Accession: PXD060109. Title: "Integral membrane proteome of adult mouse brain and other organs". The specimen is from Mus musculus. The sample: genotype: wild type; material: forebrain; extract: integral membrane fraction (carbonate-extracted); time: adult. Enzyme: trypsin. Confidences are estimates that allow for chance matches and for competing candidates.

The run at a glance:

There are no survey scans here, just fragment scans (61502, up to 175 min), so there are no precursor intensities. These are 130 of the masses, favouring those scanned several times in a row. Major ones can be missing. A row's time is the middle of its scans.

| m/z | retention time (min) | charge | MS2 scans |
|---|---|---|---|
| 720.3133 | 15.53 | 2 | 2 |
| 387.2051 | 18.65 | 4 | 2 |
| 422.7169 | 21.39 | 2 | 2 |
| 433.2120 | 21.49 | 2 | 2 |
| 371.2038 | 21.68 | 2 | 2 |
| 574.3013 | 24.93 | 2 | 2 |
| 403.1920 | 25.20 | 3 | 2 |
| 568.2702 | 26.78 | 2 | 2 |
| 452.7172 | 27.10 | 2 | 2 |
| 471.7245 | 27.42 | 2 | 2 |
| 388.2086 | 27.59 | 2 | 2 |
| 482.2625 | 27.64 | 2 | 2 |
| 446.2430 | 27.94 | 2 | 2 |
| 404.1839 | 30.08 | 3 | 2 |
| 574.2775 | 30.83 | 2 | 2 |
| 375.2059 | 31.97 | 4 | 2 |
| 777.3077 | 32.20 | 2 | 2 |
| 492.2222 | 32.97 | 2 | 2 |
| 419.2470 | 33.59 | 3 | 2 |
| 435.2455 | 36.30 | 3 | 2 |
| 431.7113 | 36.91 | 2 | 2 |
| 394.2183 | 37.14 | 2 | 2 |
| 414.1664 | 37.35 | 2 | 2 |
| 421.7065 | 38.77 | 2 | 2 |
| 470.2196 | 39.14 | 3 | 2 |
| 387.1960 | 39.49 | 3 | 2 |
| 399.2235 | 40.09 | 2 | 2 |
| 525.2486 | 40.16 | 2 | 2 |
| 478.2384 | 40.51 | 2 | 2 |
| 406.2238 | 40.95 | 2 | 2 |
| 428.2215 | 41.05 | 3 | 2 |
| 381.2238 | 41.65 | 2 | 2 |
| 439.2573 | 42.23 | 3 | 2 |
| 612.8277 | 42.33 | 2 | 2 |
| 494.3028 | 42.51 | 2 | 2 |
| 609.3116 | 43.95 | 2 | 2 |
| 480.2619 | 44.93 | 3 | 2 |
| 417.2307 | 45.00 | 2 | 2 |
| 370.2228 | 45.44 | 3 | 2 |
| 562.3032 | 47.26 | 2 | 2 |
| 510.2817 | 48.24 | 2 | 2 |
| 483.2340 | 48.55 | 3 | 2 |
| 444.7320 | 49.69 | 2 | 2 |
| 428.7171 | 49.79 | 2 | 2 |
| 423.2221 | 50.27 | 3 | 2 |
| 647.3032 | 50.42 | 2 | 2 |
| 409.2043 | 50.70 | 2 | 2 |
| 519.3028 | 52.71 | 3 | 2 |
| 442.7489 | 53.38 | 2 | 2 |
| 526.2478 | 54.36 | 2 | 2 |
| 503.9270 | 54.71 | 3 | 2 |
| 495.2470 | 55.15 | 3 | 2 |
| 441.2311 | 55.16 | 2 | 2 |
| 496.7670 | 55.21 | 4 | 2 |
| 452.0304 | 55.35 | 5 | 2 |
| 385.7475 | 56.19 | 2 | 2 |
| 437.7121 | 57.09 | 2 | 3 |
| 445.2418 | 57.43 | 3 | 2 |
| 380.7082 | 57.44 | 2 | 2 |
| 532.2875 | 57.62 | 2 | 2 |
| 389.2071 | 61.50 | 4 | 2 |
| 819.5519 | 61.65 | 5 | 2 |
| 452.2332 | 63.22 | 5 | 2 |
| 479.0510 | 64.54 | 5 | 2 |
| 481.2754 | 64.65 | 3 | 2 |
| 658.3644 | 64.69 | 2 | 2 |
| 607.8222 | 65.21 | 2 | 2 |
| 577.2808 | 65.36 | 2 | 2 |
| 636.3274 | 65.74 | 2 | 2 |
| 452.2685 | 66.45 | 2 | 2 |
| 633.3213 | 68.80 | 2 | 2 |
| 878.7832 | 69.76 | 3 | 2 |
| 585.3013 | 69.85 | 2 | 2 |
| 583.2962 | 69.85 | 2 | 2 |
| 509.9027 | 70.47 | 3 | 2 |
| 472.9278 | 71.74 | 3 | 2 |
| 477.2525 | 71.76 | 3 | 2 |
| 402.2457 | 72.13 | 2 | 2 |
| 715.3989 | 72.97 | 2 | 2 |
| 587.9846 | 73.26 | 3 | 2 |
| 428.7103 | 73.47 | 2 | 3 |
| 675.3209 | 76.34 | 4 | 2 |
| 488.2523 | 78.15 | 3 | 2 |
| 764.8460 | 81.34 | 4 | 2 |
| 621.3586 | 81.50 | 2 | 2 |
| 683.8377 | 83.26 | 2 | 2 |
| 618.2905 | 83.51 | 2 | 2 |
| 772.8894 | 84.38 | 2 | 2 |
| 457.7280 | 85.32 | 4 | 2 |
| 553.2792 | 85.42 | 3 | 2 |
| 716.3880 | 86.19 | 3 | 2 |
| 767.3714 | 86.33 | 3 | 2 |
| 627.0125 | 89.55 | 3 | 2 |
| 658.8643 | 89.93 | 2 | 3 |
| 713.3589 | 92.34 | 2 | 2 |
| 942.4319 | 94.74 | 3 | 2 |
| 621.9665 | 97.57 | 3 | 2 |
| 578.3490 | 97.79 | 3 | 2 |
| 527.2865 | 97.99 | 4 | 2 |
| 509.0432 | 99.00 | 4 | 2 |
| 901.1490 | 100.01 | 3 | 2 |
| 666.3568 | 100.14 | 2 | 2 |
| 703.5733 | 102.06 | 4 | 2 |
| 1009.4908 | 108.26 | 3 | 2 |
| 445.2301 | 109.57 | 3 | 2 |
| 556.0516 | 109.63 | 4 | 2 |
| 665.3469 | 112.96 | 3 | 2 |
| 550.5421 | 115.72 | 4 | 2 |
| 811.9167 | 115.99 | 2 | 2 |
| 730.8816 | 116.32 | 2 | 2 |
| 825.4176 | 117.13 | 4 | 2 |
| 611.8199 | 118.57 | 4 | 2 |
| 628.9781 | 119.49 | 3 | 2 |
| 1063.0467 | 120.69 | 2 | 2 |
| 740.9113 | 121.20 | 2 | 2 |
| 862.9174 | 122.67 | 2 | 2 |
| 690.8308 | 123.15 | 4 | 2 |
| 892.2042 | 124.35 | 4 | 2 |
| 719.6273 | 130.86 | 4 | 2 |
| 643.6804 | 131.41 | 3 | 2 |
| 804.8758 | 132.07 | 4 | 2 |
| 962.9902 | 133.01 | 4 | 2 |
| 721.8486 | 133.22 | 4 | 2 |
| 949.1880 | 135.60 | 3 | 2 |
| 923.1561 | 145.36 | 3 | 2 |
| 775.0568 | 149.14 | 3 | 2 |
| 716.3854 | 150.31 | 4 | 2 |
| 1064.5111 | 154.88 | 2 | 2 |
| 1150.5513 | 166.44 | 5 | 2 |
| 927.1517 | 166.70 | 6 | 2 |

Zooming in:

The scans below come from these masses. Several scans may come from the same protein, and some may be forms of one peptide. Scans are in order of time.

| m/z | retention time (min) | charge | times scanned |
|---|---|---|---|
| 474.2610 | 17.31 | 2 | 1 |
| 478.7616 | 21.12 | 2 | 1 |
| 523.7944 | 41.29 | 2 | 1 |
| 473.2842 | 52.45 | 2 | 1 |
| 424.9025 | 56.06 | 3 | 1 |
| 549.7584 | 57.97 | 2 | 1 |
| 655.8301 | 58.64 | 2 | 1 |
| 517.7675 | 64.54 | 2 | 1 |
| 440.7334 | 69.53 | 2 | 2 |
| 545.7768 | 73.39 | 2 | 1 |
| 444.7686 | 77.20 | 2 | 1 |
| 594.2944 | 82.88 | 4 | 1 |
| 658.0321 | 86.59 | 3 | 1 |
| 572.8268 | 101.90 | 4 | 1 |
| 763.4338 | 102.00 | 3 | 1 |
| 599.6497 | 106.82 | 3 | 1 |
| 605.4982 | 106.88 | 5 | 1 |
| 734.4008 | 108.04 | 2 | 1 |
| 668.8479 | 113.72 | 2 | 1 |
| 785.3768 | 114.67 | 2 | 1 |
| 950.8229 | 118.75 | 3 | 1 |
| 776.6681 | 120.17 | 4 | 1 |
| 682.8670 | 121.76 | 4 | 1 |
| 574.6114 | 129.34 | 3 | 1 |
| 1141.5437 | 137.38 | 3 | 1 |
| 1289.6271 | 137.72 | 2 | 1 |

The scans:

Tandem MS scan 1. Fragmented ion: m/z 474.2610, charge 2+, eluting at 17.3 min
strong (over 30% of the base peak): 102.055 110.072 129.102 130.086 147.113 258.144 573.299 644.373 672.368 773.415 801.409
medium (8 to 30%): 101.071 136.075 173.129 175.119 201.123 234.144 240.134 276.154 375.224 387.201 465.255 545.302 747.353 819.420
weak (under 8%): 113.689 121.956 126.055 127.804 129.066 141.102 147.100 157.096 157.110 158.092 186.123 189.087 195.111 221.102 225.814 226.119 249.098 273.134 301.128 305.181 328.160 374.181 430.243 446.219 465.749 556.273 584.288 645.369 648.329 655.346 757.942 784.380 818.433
Call: RTESVVEK (confidence 95%)
Source protein: Plexin-D1 (Plxnd1, Q3UH93) (or a close relative)
What each peak is:
  573.299 b5+
  672.368 b6+
  129.102 y1-H2O+
  147.113 y1+
  801.409 b7+
  258.144 y2-H2O+
  644.373 a6+
  130.086 y1-NH3+
  773.415 a7+
  102.055 Imm-E
  545.302 a5+
  276.154 y2+
  375.224 y3+
  465.255 precursor-H2O++
  387.201 b3+
  556.273 b5-NH3+
  784.380 b7-NH3+
  655.346 b6-NH3+
  465.749 precursor-NH3++

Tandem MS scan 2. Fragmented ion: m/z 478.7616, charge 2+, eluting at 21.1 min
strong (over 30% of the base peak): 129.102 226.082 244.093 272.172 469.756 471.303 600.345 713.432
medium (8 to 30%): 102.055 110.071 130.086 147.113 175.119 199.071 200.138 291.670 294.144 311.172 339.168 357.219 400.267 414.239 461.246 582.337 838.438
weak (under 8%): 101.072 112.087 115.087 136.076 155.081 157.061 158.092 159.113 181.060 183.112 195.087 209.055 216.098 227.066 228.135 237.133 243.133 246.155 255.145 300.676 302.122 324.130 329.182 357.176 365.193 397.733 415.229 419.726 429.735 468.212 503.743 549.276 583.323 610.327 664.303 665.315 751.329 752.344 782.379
Call: ENIEAKPR (confidence 99%)
Source protein: Plexin-D1 (Plxnd1, Q3UH93)
What each peak is:
  600.345 y5+
  471.303 y4+
  244.093 b2+
  272.172 y2+
  713.432 y6+
  469.756 precursor-H2O++
  226.082 b2-H2O+
  175.119 y1+
  102.055 a1+
  400.267 y3+
  200.138 AK internal
  582.337 y5-H2O+
  357.219 y6++
  339.168 b3-H2O+
  291.670 y5-H2O++
  414.239 y7++
  255.145 y2-NH3+
  583.323 y5-NH3+
  243.133 IE internal
  216.098 a2+
  468.212 b4-H2O+
  227.066 b2-NH3+
  357.176 b3+
  228.135 NI internal
  158.092 y1-NH3+
  112.087 Imm-R-NH3
  300.676 y5++
  329.182 a3+

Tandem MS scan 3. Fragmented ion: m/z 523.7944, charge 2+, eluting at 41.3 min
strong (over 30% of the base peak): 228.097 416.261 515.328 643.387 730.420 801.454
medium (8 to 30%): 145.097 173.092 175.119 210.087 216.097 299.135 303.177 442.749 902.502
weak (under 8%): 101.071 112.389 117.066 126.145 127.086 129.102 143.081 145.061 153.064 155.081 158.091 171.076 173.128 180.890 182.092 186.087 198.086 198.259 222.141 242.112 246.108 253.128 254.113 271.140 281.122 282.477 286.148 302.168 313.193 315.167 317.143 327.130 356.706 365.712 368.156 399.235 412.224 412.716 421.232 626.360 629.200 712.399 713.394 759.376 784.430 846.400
Call: unidentified
A peptide near this m/z would explain some peaks: GSTASQVLQR, charge 2, m/z 523.78; its peaks: b2+ 145.061, y1+ 175.119, b3+ 246.108, y2+ 303.177, b4+ 317.143, y3+ 416.261, y4+ 515.328, y5+ 643.387, y6+ 730.420, y7+ 801.454, y8+ 902.502

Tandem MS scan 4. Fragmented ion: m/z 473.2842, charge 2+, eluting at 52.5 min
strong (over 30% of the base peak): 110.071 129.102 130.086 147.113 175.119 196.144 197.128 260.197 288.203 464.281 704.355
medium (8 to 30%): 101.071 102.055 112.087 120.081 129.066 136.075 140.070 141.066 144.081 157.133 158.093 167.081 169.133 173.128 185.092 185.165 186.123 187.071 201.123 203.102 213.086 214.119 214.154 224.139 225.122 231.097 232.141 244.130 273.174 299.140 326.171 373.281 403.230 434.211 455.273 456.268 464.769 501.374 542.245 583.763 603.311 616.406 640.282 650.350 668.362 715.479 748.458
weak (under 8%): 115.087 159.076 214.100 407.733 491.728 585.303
Call: ETVDKLLK (confidence 99%)
Source protein: Gamma-aminobutyric acid receptor subunit beta-3 (Gabrb3, P63080)
What each peak is:
  129.102 y1-H2O+
  147.113 y1+
  464.281 precursor-H2O++
  130.086 y1-NH3+
  260.197 y2+
  616.406 y5+
  668.362 b6-H2O+
  102.055 a1+
  213.086 b2-H2O+
  715.479 y6+
  203.102 a2+
  231.097 b2+
  501.374 y4+
  373.281 y3+
  464.769 precursor-NH3++

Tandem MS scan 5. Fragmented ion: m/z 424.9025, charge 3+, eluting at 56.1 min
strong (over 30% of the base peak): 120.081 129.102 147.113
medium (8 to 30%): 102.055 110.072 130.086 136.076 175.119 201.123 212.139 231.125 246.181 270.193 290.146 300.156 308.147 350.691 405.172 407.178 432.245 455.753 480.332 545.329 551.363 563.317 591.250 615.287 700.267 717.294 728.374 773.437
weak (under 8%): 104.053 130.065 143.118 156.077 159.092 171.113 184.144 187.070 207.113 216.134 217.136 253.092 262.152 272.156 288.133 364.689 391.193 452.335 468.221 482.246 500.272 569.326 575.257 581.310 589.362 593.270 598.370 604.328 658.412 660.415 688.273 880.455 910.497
Call: FSKHDIIGEVK (confidence 99%)
Source protein: Synaptotagmin-2 (Syt2, P46097)
What each peak is:
  120.081 Imm-F
  129.102 y1-H2O+
  147.113 y1+
  110.072 Imm-H
  246.181 y2+
  545.329 y5+
  432.245 y4+
  615.287 b5+
  130.086 y1-NH3+
  455.753 y8++
  308.147 b5++
  102.055 Imm-E
  563.317 y10++
  773.437 y7+
  728.374 b6+
  300.156 IGE internal
  910.497 y8+
  364.689 b6++
  187.070 GE internal
  253.092 HD internal
  658.412 y6+
  207.113 a2+
  482.246 b4-H2O+
  468.221 SKHD internal
  143.118 IG-CO internal
  216.134 SK internal
  171.113 IG internal

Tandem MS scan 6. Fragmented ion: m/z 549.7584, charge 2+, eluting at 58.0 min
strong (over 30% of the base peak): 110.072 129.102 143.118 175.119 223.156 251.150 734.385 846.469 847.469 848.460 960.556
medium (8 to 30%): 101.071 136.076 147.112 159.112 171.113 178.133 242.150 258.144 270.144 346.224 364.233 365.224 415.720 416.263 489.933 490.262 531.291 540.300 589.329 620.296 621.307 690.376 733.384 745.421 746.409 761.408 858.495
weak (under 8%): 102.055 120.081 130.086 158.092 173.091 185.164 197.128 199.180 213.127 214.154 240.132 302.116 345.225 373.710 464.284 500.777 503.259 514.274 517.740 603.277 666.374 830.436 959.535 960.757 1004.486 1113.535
Call: no confident match

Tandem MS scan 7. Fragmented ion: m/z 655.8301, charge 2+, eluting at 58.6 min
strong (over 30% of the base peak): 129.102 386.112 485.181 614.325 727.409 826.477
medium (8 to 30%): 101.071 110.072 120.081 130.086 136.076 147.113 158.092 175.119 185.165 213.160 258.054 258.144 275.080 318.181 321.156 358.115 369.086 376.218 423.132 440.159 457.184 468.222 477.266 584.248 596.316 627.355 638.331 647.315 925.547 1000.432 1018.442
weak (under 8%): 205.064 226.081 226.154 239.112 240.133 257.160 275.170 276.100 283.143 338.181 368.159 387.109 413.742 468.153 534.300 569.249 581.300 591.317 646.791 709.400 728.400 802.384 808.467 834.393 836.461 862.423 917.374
Call: C[+57.0215]NQ[-17.0265]VVLHTTQK (confidence 70%)
Source protein: Plexin-D1 (Plxnd1, Q3UH93), if the peptide is right
What each peak is:
  386.112 b3+
  826.477 y7+
  727.409 y6+
  485.181 b4+
  129.102 y1-H2O+
  614.325 y5+
  275.080 b2+
  110.072 Imm-H
  147.113 y1+
  369.086 b3-NH3+
  477.266 y4+
  258.054 b2-NH3+
  130.086 y1-NH3+
  925.547 y8+
  584.248 b5+
  457.184 a4+
  101.071 Imm-Q
  376.218 y3+
  258.144 y2-NH3+
  468.222 b8++
  185.165 VL-CO internal
  596.316 y5-H2O+
  647.315 precursor-NH3++
  358.115 a3+
  213.160 VL internal
  808.467 y7-H2O+
  468.153 b4-NH3+
  275.170 y2+
  257.160 y2-H2O+
  413.742 y7++
  226.081 NQ[-17.0265] internal
  834.393 b7+
  239.112 HT internal
  709.400 y6-H2O+

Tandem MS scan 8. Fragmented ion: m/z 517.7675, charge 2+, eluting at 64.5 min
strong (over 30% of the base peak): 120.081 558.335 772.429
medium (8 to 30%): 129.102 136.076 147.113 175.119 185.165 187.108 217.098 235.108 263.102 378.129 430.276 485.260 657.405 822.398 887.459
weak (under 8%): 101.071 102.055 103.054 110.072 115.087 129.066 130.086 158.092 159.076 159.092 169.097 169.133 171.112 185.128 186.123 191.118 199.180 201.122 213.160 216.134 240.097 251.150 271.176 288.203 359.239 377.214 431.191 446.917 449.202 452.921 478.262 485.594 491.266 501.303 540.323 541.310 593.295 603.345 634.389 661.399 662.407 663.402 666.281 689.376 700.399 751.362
Call: FDDVQAAIR (confidence 99%)
Source protein: Plexin-D1 (Plxnd1, Q3UH93)
What each peak is:
  120.081 Imm-F
  558.335 y5+
  772.429 y7+
  378.129 b3+
  175.119 y1+
  887.459 y8+
  430.276 y4+
  657.405 y6+
  263.102 b2+
  235.108 a2+
  288.203 y2+
  101.071 Imm-Q
  541.310 y5-NH3+
  158.092 y1-NH3+
  359.239 y3+
  185.128 AI internal
  271.176 y2-NH3+

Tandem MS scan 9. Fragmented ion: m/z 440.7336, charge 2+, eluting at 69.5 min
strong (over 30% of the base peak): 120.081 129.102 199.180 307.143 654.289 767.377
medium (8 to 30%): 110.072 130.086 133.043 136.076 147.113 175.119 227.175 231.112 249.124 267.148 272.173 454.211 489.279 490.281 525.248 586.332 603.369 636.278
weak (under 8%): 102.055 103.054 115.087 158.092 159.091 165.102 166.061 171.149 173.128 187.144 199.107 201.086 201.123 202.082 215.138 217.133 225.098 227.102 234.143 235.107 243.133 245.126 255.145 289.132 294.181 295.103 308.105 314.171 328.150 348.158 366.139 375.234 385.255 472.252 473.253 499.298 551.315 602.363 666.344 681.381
Call: ILEAFC[+57.0215]K (confidence 99%)
Source protein: Plexin-D1 (Plxnd1, Q3UH93)
What each peak is:
  120.081 Imm-F
  199.180 a2+
  654.289 y5+
  307.143 y2+
  129.102 y1-H2O+
  767.377 y6+
  147.113 y1+
  525.248 y4+
  454.211 y3+
  227.175 b2+
  130.086 y1-NH3+
  636.278 y5-H2O+
  133.043 Imm-C(cam)
  102.055 Imm-E
  314.171 LEA internal
  201.086 EA internal
  215.138 LE-CO internal
  289.132 y2-H2O+
  243.133 LE internal
  308.105 FC[+57.0215] internal
  348.158 EAF internal

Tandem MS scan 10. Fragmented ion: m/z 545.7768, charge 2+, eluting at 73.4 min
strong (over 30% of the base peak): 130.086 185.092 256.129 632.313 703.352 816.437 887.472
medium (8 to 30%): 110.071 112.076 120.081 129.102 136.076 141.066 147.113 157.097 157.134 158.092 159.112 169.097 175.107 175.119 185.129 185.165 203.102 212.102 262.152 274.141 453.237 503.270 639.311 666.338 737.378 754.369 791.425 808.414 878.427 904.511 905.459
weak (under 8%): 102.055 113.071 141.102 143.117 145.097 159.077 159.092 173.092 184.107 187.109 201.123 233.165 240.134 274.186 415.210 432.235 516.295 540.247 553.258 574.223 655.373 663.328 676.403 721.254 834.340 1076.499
Call: NAPAALC[+57.0215]AFR (confidence 90%)
Source protein: Plexin-D1 (Plxnd1, Q3UH93)
What each peak is:
  175.119 y1+
  158.092 a2+
  905.459 y8+
  808.414 y7+
  737.378 y6+
  120.081 Imm-F
  453.237 y8++
  666.338 y5+
  553.258 y4+

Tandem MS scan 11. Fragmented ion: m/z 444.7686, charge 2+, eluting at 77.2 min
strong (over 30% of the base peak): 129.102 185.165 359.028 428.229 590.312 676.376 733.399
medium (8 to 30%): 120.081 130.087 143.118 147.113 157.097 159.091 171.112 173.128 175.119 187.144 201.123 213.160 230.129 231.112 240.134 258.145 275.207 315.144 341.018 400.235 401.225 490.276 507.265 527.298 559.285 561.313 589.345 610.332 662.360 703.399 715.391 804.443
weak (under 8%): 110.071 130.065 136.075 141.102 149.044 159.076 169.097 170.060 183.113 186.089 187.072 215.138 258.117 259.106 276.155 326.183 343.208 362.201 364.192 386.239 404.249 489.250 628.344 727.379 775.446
Call: LVSVFPAR (confidence 99%)
Source protein: Plexin-D1 (Plxnd1, Q3UH93)
What each peak is:
  676.376 y6+
  185.165 a2+
  120.081 Imm-F
  175.119 y1+
  213.160 b2+
  490.276 y4+
  589.345 y5+
  343.208 y3+
  326.183 y3-NH3+
  775.446 y7+

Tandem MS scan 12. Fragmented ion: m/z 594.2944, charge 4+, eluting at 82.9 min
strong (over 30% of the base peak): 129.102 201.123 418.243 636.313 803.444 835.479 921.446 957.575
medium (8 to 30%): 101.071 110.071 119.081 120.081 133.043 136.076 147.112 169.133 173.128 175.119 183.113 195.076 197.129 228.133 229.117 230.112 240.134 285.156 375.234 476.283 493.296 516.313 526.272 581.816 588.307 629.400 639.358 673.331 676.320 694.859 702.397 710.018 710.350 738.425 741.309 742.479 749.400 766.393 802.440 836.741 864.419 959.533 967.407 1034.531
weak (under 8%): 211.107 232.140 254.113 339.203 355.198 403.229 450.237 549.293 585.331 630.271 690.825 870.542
Call: DLQGGEKEEPEKLGDIC[+57.0215]TSLR (confidence 99%)
Source protein: Synaptotagmin-2 (Syt2, P46097)
What each peak is:
  201.123 a2+
  921.446 y8+
  636.313 y5+
  175.119 y1+
  476.283 y4+
  710.350 b7-H2O+
  673.331 y18+++
  101.071 Imm-Q
  1034.531 y9+
  694.859 y12++
  375.234 y3+
  229.117 b2+
  749.400 y6+
  581.816 y10++
  133.043 Imm-C(cam)
  864.419 y7+
  355.198 PEK internal
  211.107 b2-H2O+

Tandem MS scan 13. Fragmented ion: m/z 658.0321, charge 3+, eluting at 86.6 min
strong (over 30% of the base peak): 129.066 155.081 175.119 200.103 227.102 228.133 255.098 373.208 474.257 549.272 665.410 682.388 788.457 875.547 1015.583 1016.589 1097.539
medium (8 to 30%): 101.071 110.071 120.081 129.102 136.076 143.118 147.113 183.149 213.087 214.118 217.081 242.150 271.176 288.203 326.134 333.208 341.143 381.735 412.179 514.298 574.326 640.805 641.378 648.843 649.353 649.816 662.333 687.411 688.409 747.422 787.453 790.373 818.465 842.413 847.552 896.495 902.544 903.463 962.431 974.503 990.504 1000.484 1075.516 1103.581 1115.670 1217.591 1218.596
Call: LRGPLQPLPGTC[+57.0215]PAPEIR (confidence 99%)
Source protein: Plexin-D1 (Plxnd1, Q3UH93)
What each peak is:
  1097.539 y10+
  665.410 b6+
  682.388 y6+
  175.119 y1+
  875.547 b8+
  549.272 y10++
  381.735 b7++
  101.071 Imm-Q
  847.552 a8+
  333.208 b6++
  271.176 y2-NH3+
  288.203 y2+
  514.298 y4+
  842.413 y7+
  1000.484 y9+
Probably co-isolated: GAAVNLTLVTPEK, charge 2, m/z 656.88; its peaks: b2+ 129.066, y1+ 147.113, b3+ 200.103, y3+ 373.208, y4+ 474.257, y7+ 787.453

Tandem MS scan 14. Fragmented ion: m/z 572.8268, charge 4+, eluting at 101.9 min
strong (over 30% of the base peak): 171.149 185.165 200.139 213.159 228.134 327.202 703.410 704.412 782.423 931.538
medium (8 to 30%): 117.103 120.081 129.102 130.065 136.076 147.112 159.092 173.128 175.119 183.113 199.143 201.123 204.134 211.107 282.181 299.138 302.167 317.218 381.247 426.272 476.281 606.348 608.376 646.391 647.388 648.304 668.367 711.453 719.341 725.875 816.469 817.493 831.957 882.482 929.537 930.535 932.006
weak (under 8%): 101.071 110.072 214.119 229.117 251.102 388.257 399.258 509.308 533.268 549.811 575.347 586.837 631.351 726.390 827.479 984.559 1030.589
Call: VQVVVTVLDYDKLGKNEAIGK (confidence 99%)
Source protein: Synaptotagmin-2 (Syt2, P46097)
What each peak is:
  228.134 b2+
  327.202 b3+
  200.139 a2+
  782.423 y14++
  136.076 Imm-Y
  129.102 y1-H2O+
  725.875 y13++
  204.134 y2+
  932.006 y17++
  668.367 y12++
  882.482 y16++
  831.957 y15++
  211.107 b2-NH3+
  929.537 y9+
  317.218 y3+
  608.376 b6-H2O+
  426.272 b4+
  147.112 y1+
  388.257 y4+
  586.837 y11++
  101.071 Imm-Q
  399.258 VVVT internal
Probably co-isolated: IVNIGAVLSTR, charge 2, m/z 571.85; its peaks: y1+ 175.119, b2+ 213.159, y4+ 476.281, y5+ 575.347, y6+ 646.391, y7+ 703.410, y9+ 930.535

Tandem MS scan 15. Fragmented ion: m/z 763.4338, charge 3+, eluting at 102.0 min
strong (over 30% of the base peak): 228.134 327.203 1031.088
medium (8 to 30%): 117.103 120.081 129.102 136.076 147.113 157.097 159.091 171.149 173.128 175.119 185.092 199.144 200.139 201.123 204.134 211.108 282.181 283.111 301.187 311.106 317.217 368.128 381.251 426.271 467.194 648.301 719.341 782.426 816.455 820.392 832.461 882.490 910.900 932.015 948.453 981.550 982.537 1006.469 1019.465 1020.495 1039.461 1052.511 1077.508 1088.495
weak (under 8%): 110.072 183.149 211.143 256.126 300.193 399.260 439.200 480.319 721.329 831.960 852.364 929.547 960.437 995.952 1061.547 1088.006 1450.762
The same neutral mass as scan 14, in a different charge state and at about the same time. Shared peaks include scan 14's y1+, y2+, y3+, y9+, y14++, y15++, y16++ and y17++.
Call: VQVVVTVLDYDKLGKNEAIGK (confidence 99%)
Source protein: Synaptotagmin-2 (Syt2, P46097)
What each peak is:
  228.134 b2+
  327.203 b3+
  1031.088 y19++
  932.015 y17++
  981.550 y18++
  129.102 y1-H2O+
  211.108 b2-NH3+
  882.490 y16++
  199.144 VV internal
  204.134 y2+
  200.139 a2+
  816.455 y8+
  201.123 VT internal
  147.113 y1+
  136.076 Imm-Y
  782.426 y14++
  832.461 y15++ isotope
  171.149 VV-CO internal
  317.217 y3+
  426.271 b4+
  173.128 VT-CO internal
  1450.762 y13+
  831.960 y15++
  929.547 y9+
  399.260 VVVT internal
  300.193 y3-NH3+

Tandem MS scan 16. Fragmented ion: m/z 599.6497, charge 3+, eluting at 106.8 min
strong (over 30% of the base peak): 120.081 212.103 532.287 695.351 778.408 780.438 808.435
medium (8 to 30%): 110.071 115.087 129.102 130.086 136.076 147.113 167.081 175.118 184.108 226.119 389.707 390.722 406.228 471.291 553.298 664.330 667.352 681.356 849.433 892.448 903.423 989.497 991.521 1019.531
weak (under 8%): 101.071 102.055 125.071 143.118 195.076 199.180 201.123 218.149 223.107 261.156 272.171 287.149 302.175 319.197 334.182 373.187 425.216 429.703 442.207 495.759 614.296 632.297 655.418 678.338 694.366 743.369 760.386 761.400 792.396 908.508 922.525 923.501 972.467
Call: FRLDYLPNPQFSTAK (confidence 99%)
Source protein: Plexin-D1 (Plxnd1, Q3UH93)
What each peak is:
  808.435 b6+
  695.351 b5+
  778.408 y7+
  532.287 b4+
  212.103 PN internal
  780.438 a6+
  120.081 Imm-F
  136.076 Imm-Y
  553.298 y5+
  1019.531 b8+
  389.707 y7++
  129.102 y1-H2O+
  226.119 PQ internal
  989.497 y9+
  147.113 y1+
  184.108 PN-CO internal
  892.448 y8+
  406.228 y4+
  681.356 y6+
  130.086 y1-NH3+
  667.352 a5+
  664.330 y6-NH3+
  373.187 PQF internal
  218.149 y2+
  319.197 y3+
  302.175 y3-NH3+
  972.467 y9-NH3+
  101.071 Imm-Q
  287.149 b2-NH3+
  201.123 y2-NH3+

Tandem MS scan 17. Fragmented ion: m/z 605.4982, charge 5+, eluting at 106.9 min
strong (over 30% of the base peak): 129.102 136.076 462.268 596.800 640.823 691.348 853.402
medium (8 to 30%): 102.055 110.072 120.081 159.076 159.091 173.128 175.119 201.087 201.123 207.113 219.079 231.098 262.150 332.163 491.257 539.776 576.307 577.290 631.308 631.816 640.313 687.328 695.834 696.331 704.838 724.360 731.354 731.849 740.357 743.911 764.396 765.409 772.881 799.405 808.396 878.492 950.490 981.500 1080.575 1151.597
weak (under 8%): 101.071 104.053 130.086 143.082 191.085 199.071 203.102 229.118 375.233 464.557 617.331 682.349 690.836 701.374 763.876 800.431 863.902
Call: KLLEAHEEQNSEAYTEAVKEFDSISR (confidence 99%)
Source protein: Beta-soluble NSF attachment protein (Napb, P28663)
What each peak is:
  136.076 Imm-Y
  691.348 y12++
  640.823 y11++
  853.402 y7+
  462.268 y4+
  596.800 b10++
  981.500 y8+
  808.396 y14++
  704.838 b12++
  740.357 b13++
  576.307 y10++
  724.360 y6+
  539.776 b9++
  772.881 y13++
  120.081 Imm-F
  640.313 b11++
  102.055 Imm-E
  631.308 b11-H2O++
  577.290 y5+
  491.257 y8++
  696.331 b12-NH3++
  173.128 SI-CO internal
  175.119 y1+
  799.405 y14-H2O++
  731.849 b13-NH3++
  262.150 y2+
  231.098 TE internal
  201.123 SI internal
  695.834 b12-H2O++
  1151.597 y10+
  731.354 b13-H2O++
  110.072 Imm-H
  1080.575 y9+
  201.087 EA internal
  950.490 b8+
  101.071 Imm-Q
  375.233 y3+
  682.349 y12-H2O++
  763.876 y13-H2O++
  203.102 TE-CO internal
  863.902 b15-NH3++

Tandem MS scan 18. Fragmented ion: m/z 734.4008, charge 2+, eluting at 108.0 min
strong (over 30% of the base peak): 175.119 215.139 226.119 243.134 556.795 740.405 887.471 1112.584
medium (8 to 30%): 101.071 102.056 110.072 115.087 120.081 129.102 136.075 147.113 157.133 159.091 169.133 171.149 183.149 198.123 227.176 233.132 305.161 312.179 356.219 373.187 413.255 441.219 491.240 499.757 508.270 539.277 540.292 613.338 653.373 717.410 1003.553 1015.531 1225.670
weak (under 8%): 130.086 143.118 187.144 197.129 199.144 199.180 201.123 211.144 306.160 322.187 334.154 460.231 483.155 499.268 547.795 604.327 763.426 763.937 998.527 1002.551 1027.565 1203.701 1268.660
Call: IELPQFSIVEHR (confidence 99%)
Source protein: Gamma-aminobutyric acid receptor subunit beta-3 (Gabrb3, P63080)
What each peak is:
  1112.584 y9+
  243.134 b2+
  556.795 y9++
  887.471 y7+
  175.119 y1+
  215.139 a2+
  226.119 PQ internal
  740.405 y6+
  312.179 y2+
  120.081 Imm-F
  1015.531 y8+
  110.072 Imm-H
  613.338 y10++
  540.292 y4+
  101.071 Imm-Q
  441.219 y3+
  1225.670 y10+
  499.757 y8-NH3++
  183.149 LP-CO internal
  198.123 PQ-CO internal
  373.187 PQF internal
  653.373 y5+
  356.219 b3+
  508.270 y8++
  102.056 Imm-E
  211.144 LP internal
  499.268 y8-H2O++
  201.123 SI internal
  604.327 y10-H2O++
  547.795 y9-H2O++

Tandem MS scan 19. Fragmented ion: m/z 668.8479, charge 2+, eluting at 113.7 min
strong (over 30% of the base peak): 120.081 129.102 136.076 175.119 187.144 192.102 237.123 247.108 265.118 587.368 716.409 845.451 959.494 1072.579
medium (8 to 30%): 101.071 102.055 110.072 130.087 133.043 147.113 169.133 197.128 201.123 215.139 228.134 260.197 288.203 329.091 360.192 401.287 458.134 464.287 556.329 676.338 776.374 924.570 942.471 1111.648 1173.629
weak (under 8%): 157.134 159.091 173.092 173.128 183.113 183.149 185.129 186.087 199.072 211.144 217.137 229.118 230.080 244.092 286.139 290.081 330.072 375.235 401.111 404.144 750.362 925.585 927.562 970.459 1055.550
Call: YTLNEEWLLR (confidence 99%)
Source protein: Plexin-D1 (Plxnd1, Q3UH93)
What each peak is:
  136.076 Imm-Y
  959.494 y7+
  1072.579 y8+
  237.123 a2+
  845.451 y6+
  175.119 y1+
  716.409 y5+
  187.144 TL-CO internal
  587.368 y4+
  247.108 b2-H2O+
  265.118 b2+
  1173.629 y9+
  288.203 y2+
  401.287 y3+
  215.139 TL internal
  360.192 b3-H2O+
  197.128 TL-H2O internal
  942.471 y7-NH3+
  102.055 Imm-E
  228.134 LN internal
  159.091 Imm-W
  1055.550 y8-NH3+
  244.092 NE internal

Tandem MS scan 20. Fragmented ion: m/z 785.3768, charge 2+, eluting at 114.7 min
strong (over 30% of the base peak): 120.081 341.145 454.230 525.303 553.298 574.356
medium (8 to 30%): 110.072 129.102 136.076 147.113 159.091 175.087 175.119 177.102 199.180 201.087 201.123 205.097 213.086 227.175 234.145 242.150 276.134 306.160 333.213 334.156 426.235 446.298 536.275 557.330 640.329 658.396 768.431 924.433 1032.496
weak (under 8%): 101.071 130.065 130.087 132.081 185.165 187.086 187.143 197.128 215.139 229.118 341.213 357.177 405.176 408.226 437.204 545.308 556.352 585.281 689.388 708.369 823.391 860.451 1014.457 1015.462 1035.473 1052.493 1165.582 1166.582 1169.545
Call: GFAELQTDMTDLTK (confidence 99%)
Source protein: Plexin-D1 (Plxnd1, Q3UH93)
What each peak is:
  120.081 Imm-F
  129.102 y1-H2O+
  205.097 b2+
  177.102 a2+
  147.113 y1+
  276.134 b3+
  924.433 y8+
  101.071 Imm-Q
  1035.473 y9-NH3+
  405.176 b4+
  1052.493 y9+
  823.391 y7+
  187.086 b2-H2O+
  130.087 y1-NH3+
  1166.582 y10+ isotope
  1165.582 y10+

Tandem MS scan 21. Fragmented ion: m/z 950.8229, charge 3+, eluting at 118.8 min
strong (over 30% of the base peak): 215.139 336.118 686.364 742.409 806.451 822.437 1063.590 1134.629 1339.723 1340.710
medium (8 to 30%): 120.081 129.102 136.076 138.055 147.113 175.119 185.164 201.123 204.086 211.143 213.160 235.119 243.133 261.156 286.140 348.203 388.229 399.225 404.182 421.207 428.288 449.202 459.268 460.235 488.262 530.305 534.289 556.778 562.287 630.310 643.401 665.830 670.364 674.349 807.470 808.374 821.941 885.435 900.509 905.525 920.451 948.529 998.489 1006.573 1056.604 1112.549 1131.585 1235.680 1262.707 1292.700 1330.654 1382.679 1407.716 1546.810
Call: RFPSPTPTNNFALDGTAGTVYLAAVNR (confidence 99%)
Source protein: Plexin-D1 (Plxnd1, Q3UH93)
What each peak is:
  1063.590 y10+
  806.451 y7+
  1134.629 y11+
  686.364 b6+
  530.305 y5+
  630.310 b11++
  120.081 Imm-F
  1330.654 b12+
  1407.716 y14+
  1292.700 y13+
  1112.549 b10+
  905.525 y8+
  665.830 b12++
  556.778 b10++
  1006.573 y9+
  459.268 y4+
  421.207 GTVY internal
  175.119 y1+
  136.076 Imm-Y
  286.140 SPT internal
  488.262 b4+
  1235.680 y12+
  388.229 y3+
  885.435 b17-H2O++
  201.123 TV internal

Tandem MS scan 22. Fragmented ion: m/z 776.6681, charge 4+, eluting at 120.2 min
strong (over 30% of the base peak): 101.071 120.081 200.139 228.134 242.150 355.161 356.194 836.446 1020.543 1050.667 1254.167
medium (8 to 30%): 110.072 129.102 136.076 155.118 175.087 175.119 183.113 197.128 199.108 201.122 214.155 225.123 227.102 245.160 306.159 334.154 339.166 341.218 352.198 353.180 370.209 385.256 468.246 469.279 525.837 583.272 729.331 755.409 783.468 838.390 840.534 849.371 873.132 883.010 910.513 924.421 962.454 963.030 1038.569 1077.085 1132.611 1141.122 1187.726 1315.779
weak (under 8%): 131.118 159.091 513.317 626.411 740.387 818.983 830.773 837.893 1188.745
Call: NIQLQPEQLDC[+57.0215]GAAHLQHPLTILQPLR (confidence 99%)
Source protein: Plexin-D1 (Plxnd1, Q3UH93)
What each peak is:
  200.139 a2+
  836.446 y22+++
  356.194 b3+
  1050.667 y9+
  228.134 b2+
  101.071 Imm-Q
  242.150 IQ internal
  355.161 QPE internal
  1020.543 y18++
  1254.167 y22++
  963.030 y17++
  110.072 Imm-H
  1077.085 y19++
  175.119 y1+
  227.102 PE internal
  840.534 y7+
  469.279 b4+
  370.209 QLQ internal
  214.155 IQ-CO internal
  883.010 y16++
  1187.726 y10+
  838.390 b15++
  783.468 y13++
  583.272 PEQLD internal
  385.256 y3+
  199.108 PE-CO internal
  1132.611 y20-NH3++
  339.166 b3-NH3+
  1315.779 y11+
  525.837 y9++
  1141.122 y20++
  468.246 LQPE internal
  818.983 y14++
  513.317 y4+

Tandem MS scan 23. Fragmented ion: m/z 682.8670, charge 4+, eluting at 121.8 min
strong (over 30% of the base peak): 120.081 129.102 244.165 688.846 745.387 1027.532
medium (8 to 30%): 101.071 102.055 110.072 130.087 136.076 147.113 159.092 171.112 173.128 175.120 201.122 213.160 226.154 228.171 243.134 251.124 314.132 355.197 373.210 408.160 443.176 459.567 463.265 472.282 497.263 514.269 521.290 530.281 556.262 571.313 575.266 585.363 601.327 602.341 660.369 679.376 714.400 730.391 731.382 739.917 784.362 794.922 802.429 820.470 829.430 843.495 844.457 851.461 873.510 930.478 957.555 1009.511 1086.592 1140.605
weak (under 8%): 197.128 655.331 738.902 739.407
Call: VKDLDTEKYFHLVLPTDELVEPK (confidence 99%)
Source protein: Plexin-D1 (Plxnd1, Q3UH93)
What each peak is:
  129.102 y1-H2O+
  244.165 y2+
  688.846 b11++
  1027.532 y9+
  745.387 b12++
  120.081 Imm-F
  514.269 y9++
  136.076 Imm-Y
  459.567 b11+++
  794.922 b13++
  110.072 Imm-H
  355.197 y3-H2O+
  497.263 b12+++
  829.430 y7+
  930.478 y8+
  851.461 b14++
  585.363 y5+
  147.113 y1+
  228.171 b2+
  714.400 y6+
  102.055 Imm-E
  226.154 y2-H2O+
  571.313 b5+
  530.281 b13+++
  1140.605 y10+
  314.132 PTD internal
  130.087 y1-NH3+
  443.176 PTDE internal
  1009.511 y9-H2O+
  373.210 y3+
  213.160 LV internal
  243.134 EL internal
  556.262 PTDEL internal
  655.331 b6-NH3+

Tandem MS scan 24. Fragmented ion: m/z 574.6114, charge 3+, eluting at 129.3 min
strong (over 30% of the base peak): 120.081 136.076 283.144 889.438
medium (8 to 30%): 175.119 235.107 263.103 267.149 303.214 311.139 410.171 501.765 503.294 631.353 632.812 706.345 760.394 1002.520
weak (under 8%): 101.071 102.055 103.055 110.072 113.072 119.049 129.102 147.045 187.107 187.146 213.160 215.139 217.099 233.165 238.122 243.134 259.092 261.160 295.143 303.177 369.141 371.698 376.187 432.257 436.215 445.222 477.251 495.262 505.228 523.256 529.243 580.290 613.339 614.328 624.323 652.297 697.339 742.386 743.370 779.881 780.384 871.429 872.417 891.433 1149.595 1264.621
Call: YFFDFLEEQAEKR (confidence 99%)
Source protein: Plexin-D1 (Plxnd1, Q3UH93)
What each peak is:
  136.076 Imm-Y
  120.081 Imm-F
  283.144 a2+
  889.438 y7+
  263.103 FD internal
  760.394 y6+
  410.171 FFD internal
  1002.520 y8+
  706.345 y11++
  303.214 y2+
  631.353 y5+
  235.107 FD-CO internal
  632.812 y10++
  175.119 y1+
  311.139 b2+
  503.294 y4+
  501.765 y8++
  267.149 FF-CO internal
  1149.595 y9+
  233.165 FL-CO internal
  1264.621 y10+
  261.160 FL internal
  432.257 y3+
  871.429 y7-H2O+
  872.417 y7-NH3+
  780.384 y12++ isotope
  445.222 y7++
  779.881 y12++
  102.055 Imm-E
  742.386 y6-H2O+
  376.187 DFL internal
  215.139 LE-CO internal
  295.143 FF internal
  697.339 y11-H2O++
  614.328 y5-NH3+
  243.134 LE internal
  523.256 FDFL internal
  436.215 y7-H2O++
  613.339 y5-H2O+
  743.370 y6-NH3+
  505.228 DFLE internal
  371.698 y6-H2O++
  101.071 Imm-Q
  259.092 EE internal

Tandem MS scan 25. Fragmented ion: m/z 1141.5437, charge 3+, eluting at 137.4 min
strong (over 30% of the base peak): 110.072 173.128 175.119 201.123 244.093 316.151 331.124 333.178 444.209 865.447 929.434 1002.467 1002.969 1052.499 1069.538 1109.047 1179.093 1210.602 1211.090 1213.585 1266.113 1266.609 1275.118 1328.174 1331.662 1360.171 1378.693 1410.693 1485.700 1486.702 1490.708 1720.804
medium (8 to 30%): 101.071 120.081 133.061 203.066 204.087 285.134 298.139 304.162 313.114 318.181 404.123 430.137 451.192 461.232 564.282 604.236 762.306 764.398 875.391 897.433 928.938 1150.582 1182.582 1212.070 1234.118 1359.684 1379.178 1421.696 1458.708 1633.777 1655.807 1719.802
Call: LSDQC[+57.0215]TGLQGFLVFHSFGGGTGSGFTSLLM[+15.9949]ER (confidence 99%)
Source protein: Tubulin alpha-4A chain (Tuba4a, P68368)
What each peak is:
  1266.609 y24-NH3++ isotope
  201.123 b2+
  444.209 b4+
  244.093 DQ internal
  1002.969 y19++ isotope
  331.124 SDQ internal
  929.434 y18++ isotope
  175.119 y1+
  1486.702 b29++
  1720.804 y17+ isotope
  110.072 Imm-H
  1210.602 y23++
  865.447 y7+
  1266.113 y24-NH3++
  1052.499 y9-NH3+
  1213.585 y11+
  1485.700 y15+
  173.128 a2+
  316.151 b3+
  1069.538 y9+
  1002.467 y19++
  1719.802 y17+
  298.139 b3-H2O+
  764.398 y6+
  604.236 b5+
  101.071 Imm-Q
  285.134 FH internal
  928.938 y18++
  564.282 y4+
  1421.696 y15-CH4SO+
  1655.807 y17-CH4SO+
  120.081 Imm-F
  451.192 y3+
  875.391 b8+
  313.114 SDQ-H2O internal
  1359.684 y26++
  203.066 SD internal
  404.123 DQC[+57.0215] internal
  318.181 GFL internal
  762.306 b7+
  304.162 y2+

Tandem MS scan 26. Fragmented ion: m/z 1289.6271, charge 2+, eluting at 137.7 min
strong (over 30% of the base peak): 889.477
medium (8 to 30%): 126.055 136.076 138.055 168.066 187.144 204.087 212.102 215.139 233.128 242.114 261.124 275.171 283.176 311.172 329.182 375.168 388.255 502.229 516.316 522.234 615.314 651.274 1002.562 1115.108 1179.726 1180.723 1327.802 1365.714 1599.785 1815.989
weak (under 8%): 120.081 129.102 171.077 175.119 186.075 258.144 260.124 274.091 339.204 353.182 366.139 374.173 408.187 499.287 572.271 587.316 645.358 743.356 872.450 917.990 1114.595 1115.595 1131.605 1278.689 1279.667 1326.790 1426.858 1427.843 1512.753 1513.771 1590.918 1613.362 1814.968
Call: TLNPYFNESFSFEIPFEQIQK (confidence 99%)
Source protein: Synaptotagmin-2 (Syt2, P46097)
What each peak is:
  889.477 y7+
  502.229 PFEQ internal
  615.314 PFEQI internal
  1002.562 y8+
  311.172 b3-H2O+
  187.144 a2+
  215.139 b2+
  651.274 PYFNE internal
  522.234 NPYF internal
  375.168 NPY internal
  1365.714 y11+
  136.076 Imm-Y
  388.255 y3+
  516.316 y4+
  329.182 b3+
  1599.785 y13+
  275.171 y2+
  1131.605 y9+
  129.102 y1-H2O+
  374.173 PFE internal
  645.358 y5+
  872.450 y7-NH3+
  258.144 y2-NH3+
  1278.689 y10+
  499.287 y4-NH3+
  572.271 b5-NH3+
  120.081 Imm-F
  1512.753 y12+

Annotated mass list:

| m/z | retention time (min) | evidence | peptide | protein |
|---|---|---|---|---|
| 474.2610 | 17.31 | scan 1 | RTESVVEK | Plxnd1 (or a close relative) |
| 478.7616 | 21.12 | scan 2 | ENIEAKPR | Plxnd1 |
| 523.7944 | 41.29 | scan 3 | unknown | - |
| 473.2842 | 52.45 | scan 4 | ETVDKLLK | Gabrb3 |
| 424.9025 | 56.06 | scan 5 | FSKHDIIGEVK | Syt2 |
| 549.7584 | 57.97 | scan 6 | unknown | - |
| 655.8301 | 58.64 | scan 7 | C[+57.0215]NQ[-17.0265]VVLHTTQK (uncertain) | Plxnd1, if the peptide is right |
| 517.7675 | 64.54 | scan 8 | FDDVQAAIR | Plxnd1 |
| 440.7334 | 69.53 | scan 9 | ILEAFC[+57.0215]K | Plxnd1 |
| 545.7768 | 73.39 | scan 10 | NAPAALC[+57.0215]AFR | Plxnd1 |
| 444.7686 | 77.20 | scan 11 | LVSVFPAR | Plxnd1 |
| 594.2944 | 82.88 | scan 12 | DLQGGEKEEPEKLGDIC[+57.0215]TSLR | Syt2 |
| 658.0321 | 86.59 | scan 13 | LRGPLQPLPGTC[+57.0215]PAPEIR | Plxnd1 |
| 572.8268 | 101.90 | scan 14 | VQVVVTVLDYDKLGKNEAIGK | Syt2 |
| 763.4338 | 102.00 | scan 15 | VQVVVTVLDYDKLGKNEAIGK | Syt2 |
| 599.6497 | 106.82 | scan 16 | FRLDYLPNPQFSTAK | Plxnd1 |
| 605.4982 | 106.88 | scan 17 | KLLEAHEEQNSEAYTEAVKEFDSISR | Napb |
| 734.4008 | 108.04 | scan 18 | IELPQFSIVEHR | Gabrb3 |
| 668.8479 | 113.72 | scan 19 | YTLNEEWLLR | Plxnd1 |
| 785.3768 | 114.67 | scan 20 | GFAELQTDMTDLTK | Plxnd1 |
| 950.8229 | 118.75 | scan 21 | RFPSPTPTNNFALDGTAGTVYLAAVNR | Plxnd1 |
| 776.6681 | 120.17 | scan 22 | NIQLQPEQLDC[+57.0215]GAAHLQHPLTILQPLR | Plxnd1 |
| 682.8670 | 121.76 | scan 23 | VKDLDTEKYFHLVLPTDELVEPK | Plxnd1 |
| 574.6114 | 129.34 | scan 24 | YFFDFLEEQAEKR | Plxnd1 |
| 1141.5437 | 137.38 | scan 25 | LSDQC[+57.0215]TGLQGFLVFHSFGGGTGSGFTSLLM[+15.9949]ER | Tuba4a |
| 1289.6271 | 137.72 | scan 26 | TLNPYFNESFSFEIPFEQIQK | Syt2 |

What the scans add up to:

- Scans 1, 2, 8, 9, 10, 11, 13, 16, 19, 20, 21, 22, 23 and 24: 14 peptides of Plexin-D1 (Plxnd1, Q3UH93). These scans cover residues 54-80, 360-367, 385-403, 437-463, 879-896, 1168-1182, 1325-1338, 1485-1492, 1539-1556, 1587-1593, 1665-1687 and 1739-1751 of its 1925 residues. 1 of the peptides could also come from a close relative. Scan 7 may belong here too.
- Scans 4 and 18: 2 peptides of Gamma-aminobutyric acid receptor subunit beta-3 (Gabrb3, P63080). These scans cover residues 39-46 and 206-217 of its 473 residues.
- Scans 5, 12, 14, 15 and 26: 4 peptides of Synaptotagmin-2 (Syt2, P46097). These scans cover residues 235-245, 262-282 and 335-376 of its 422 residues.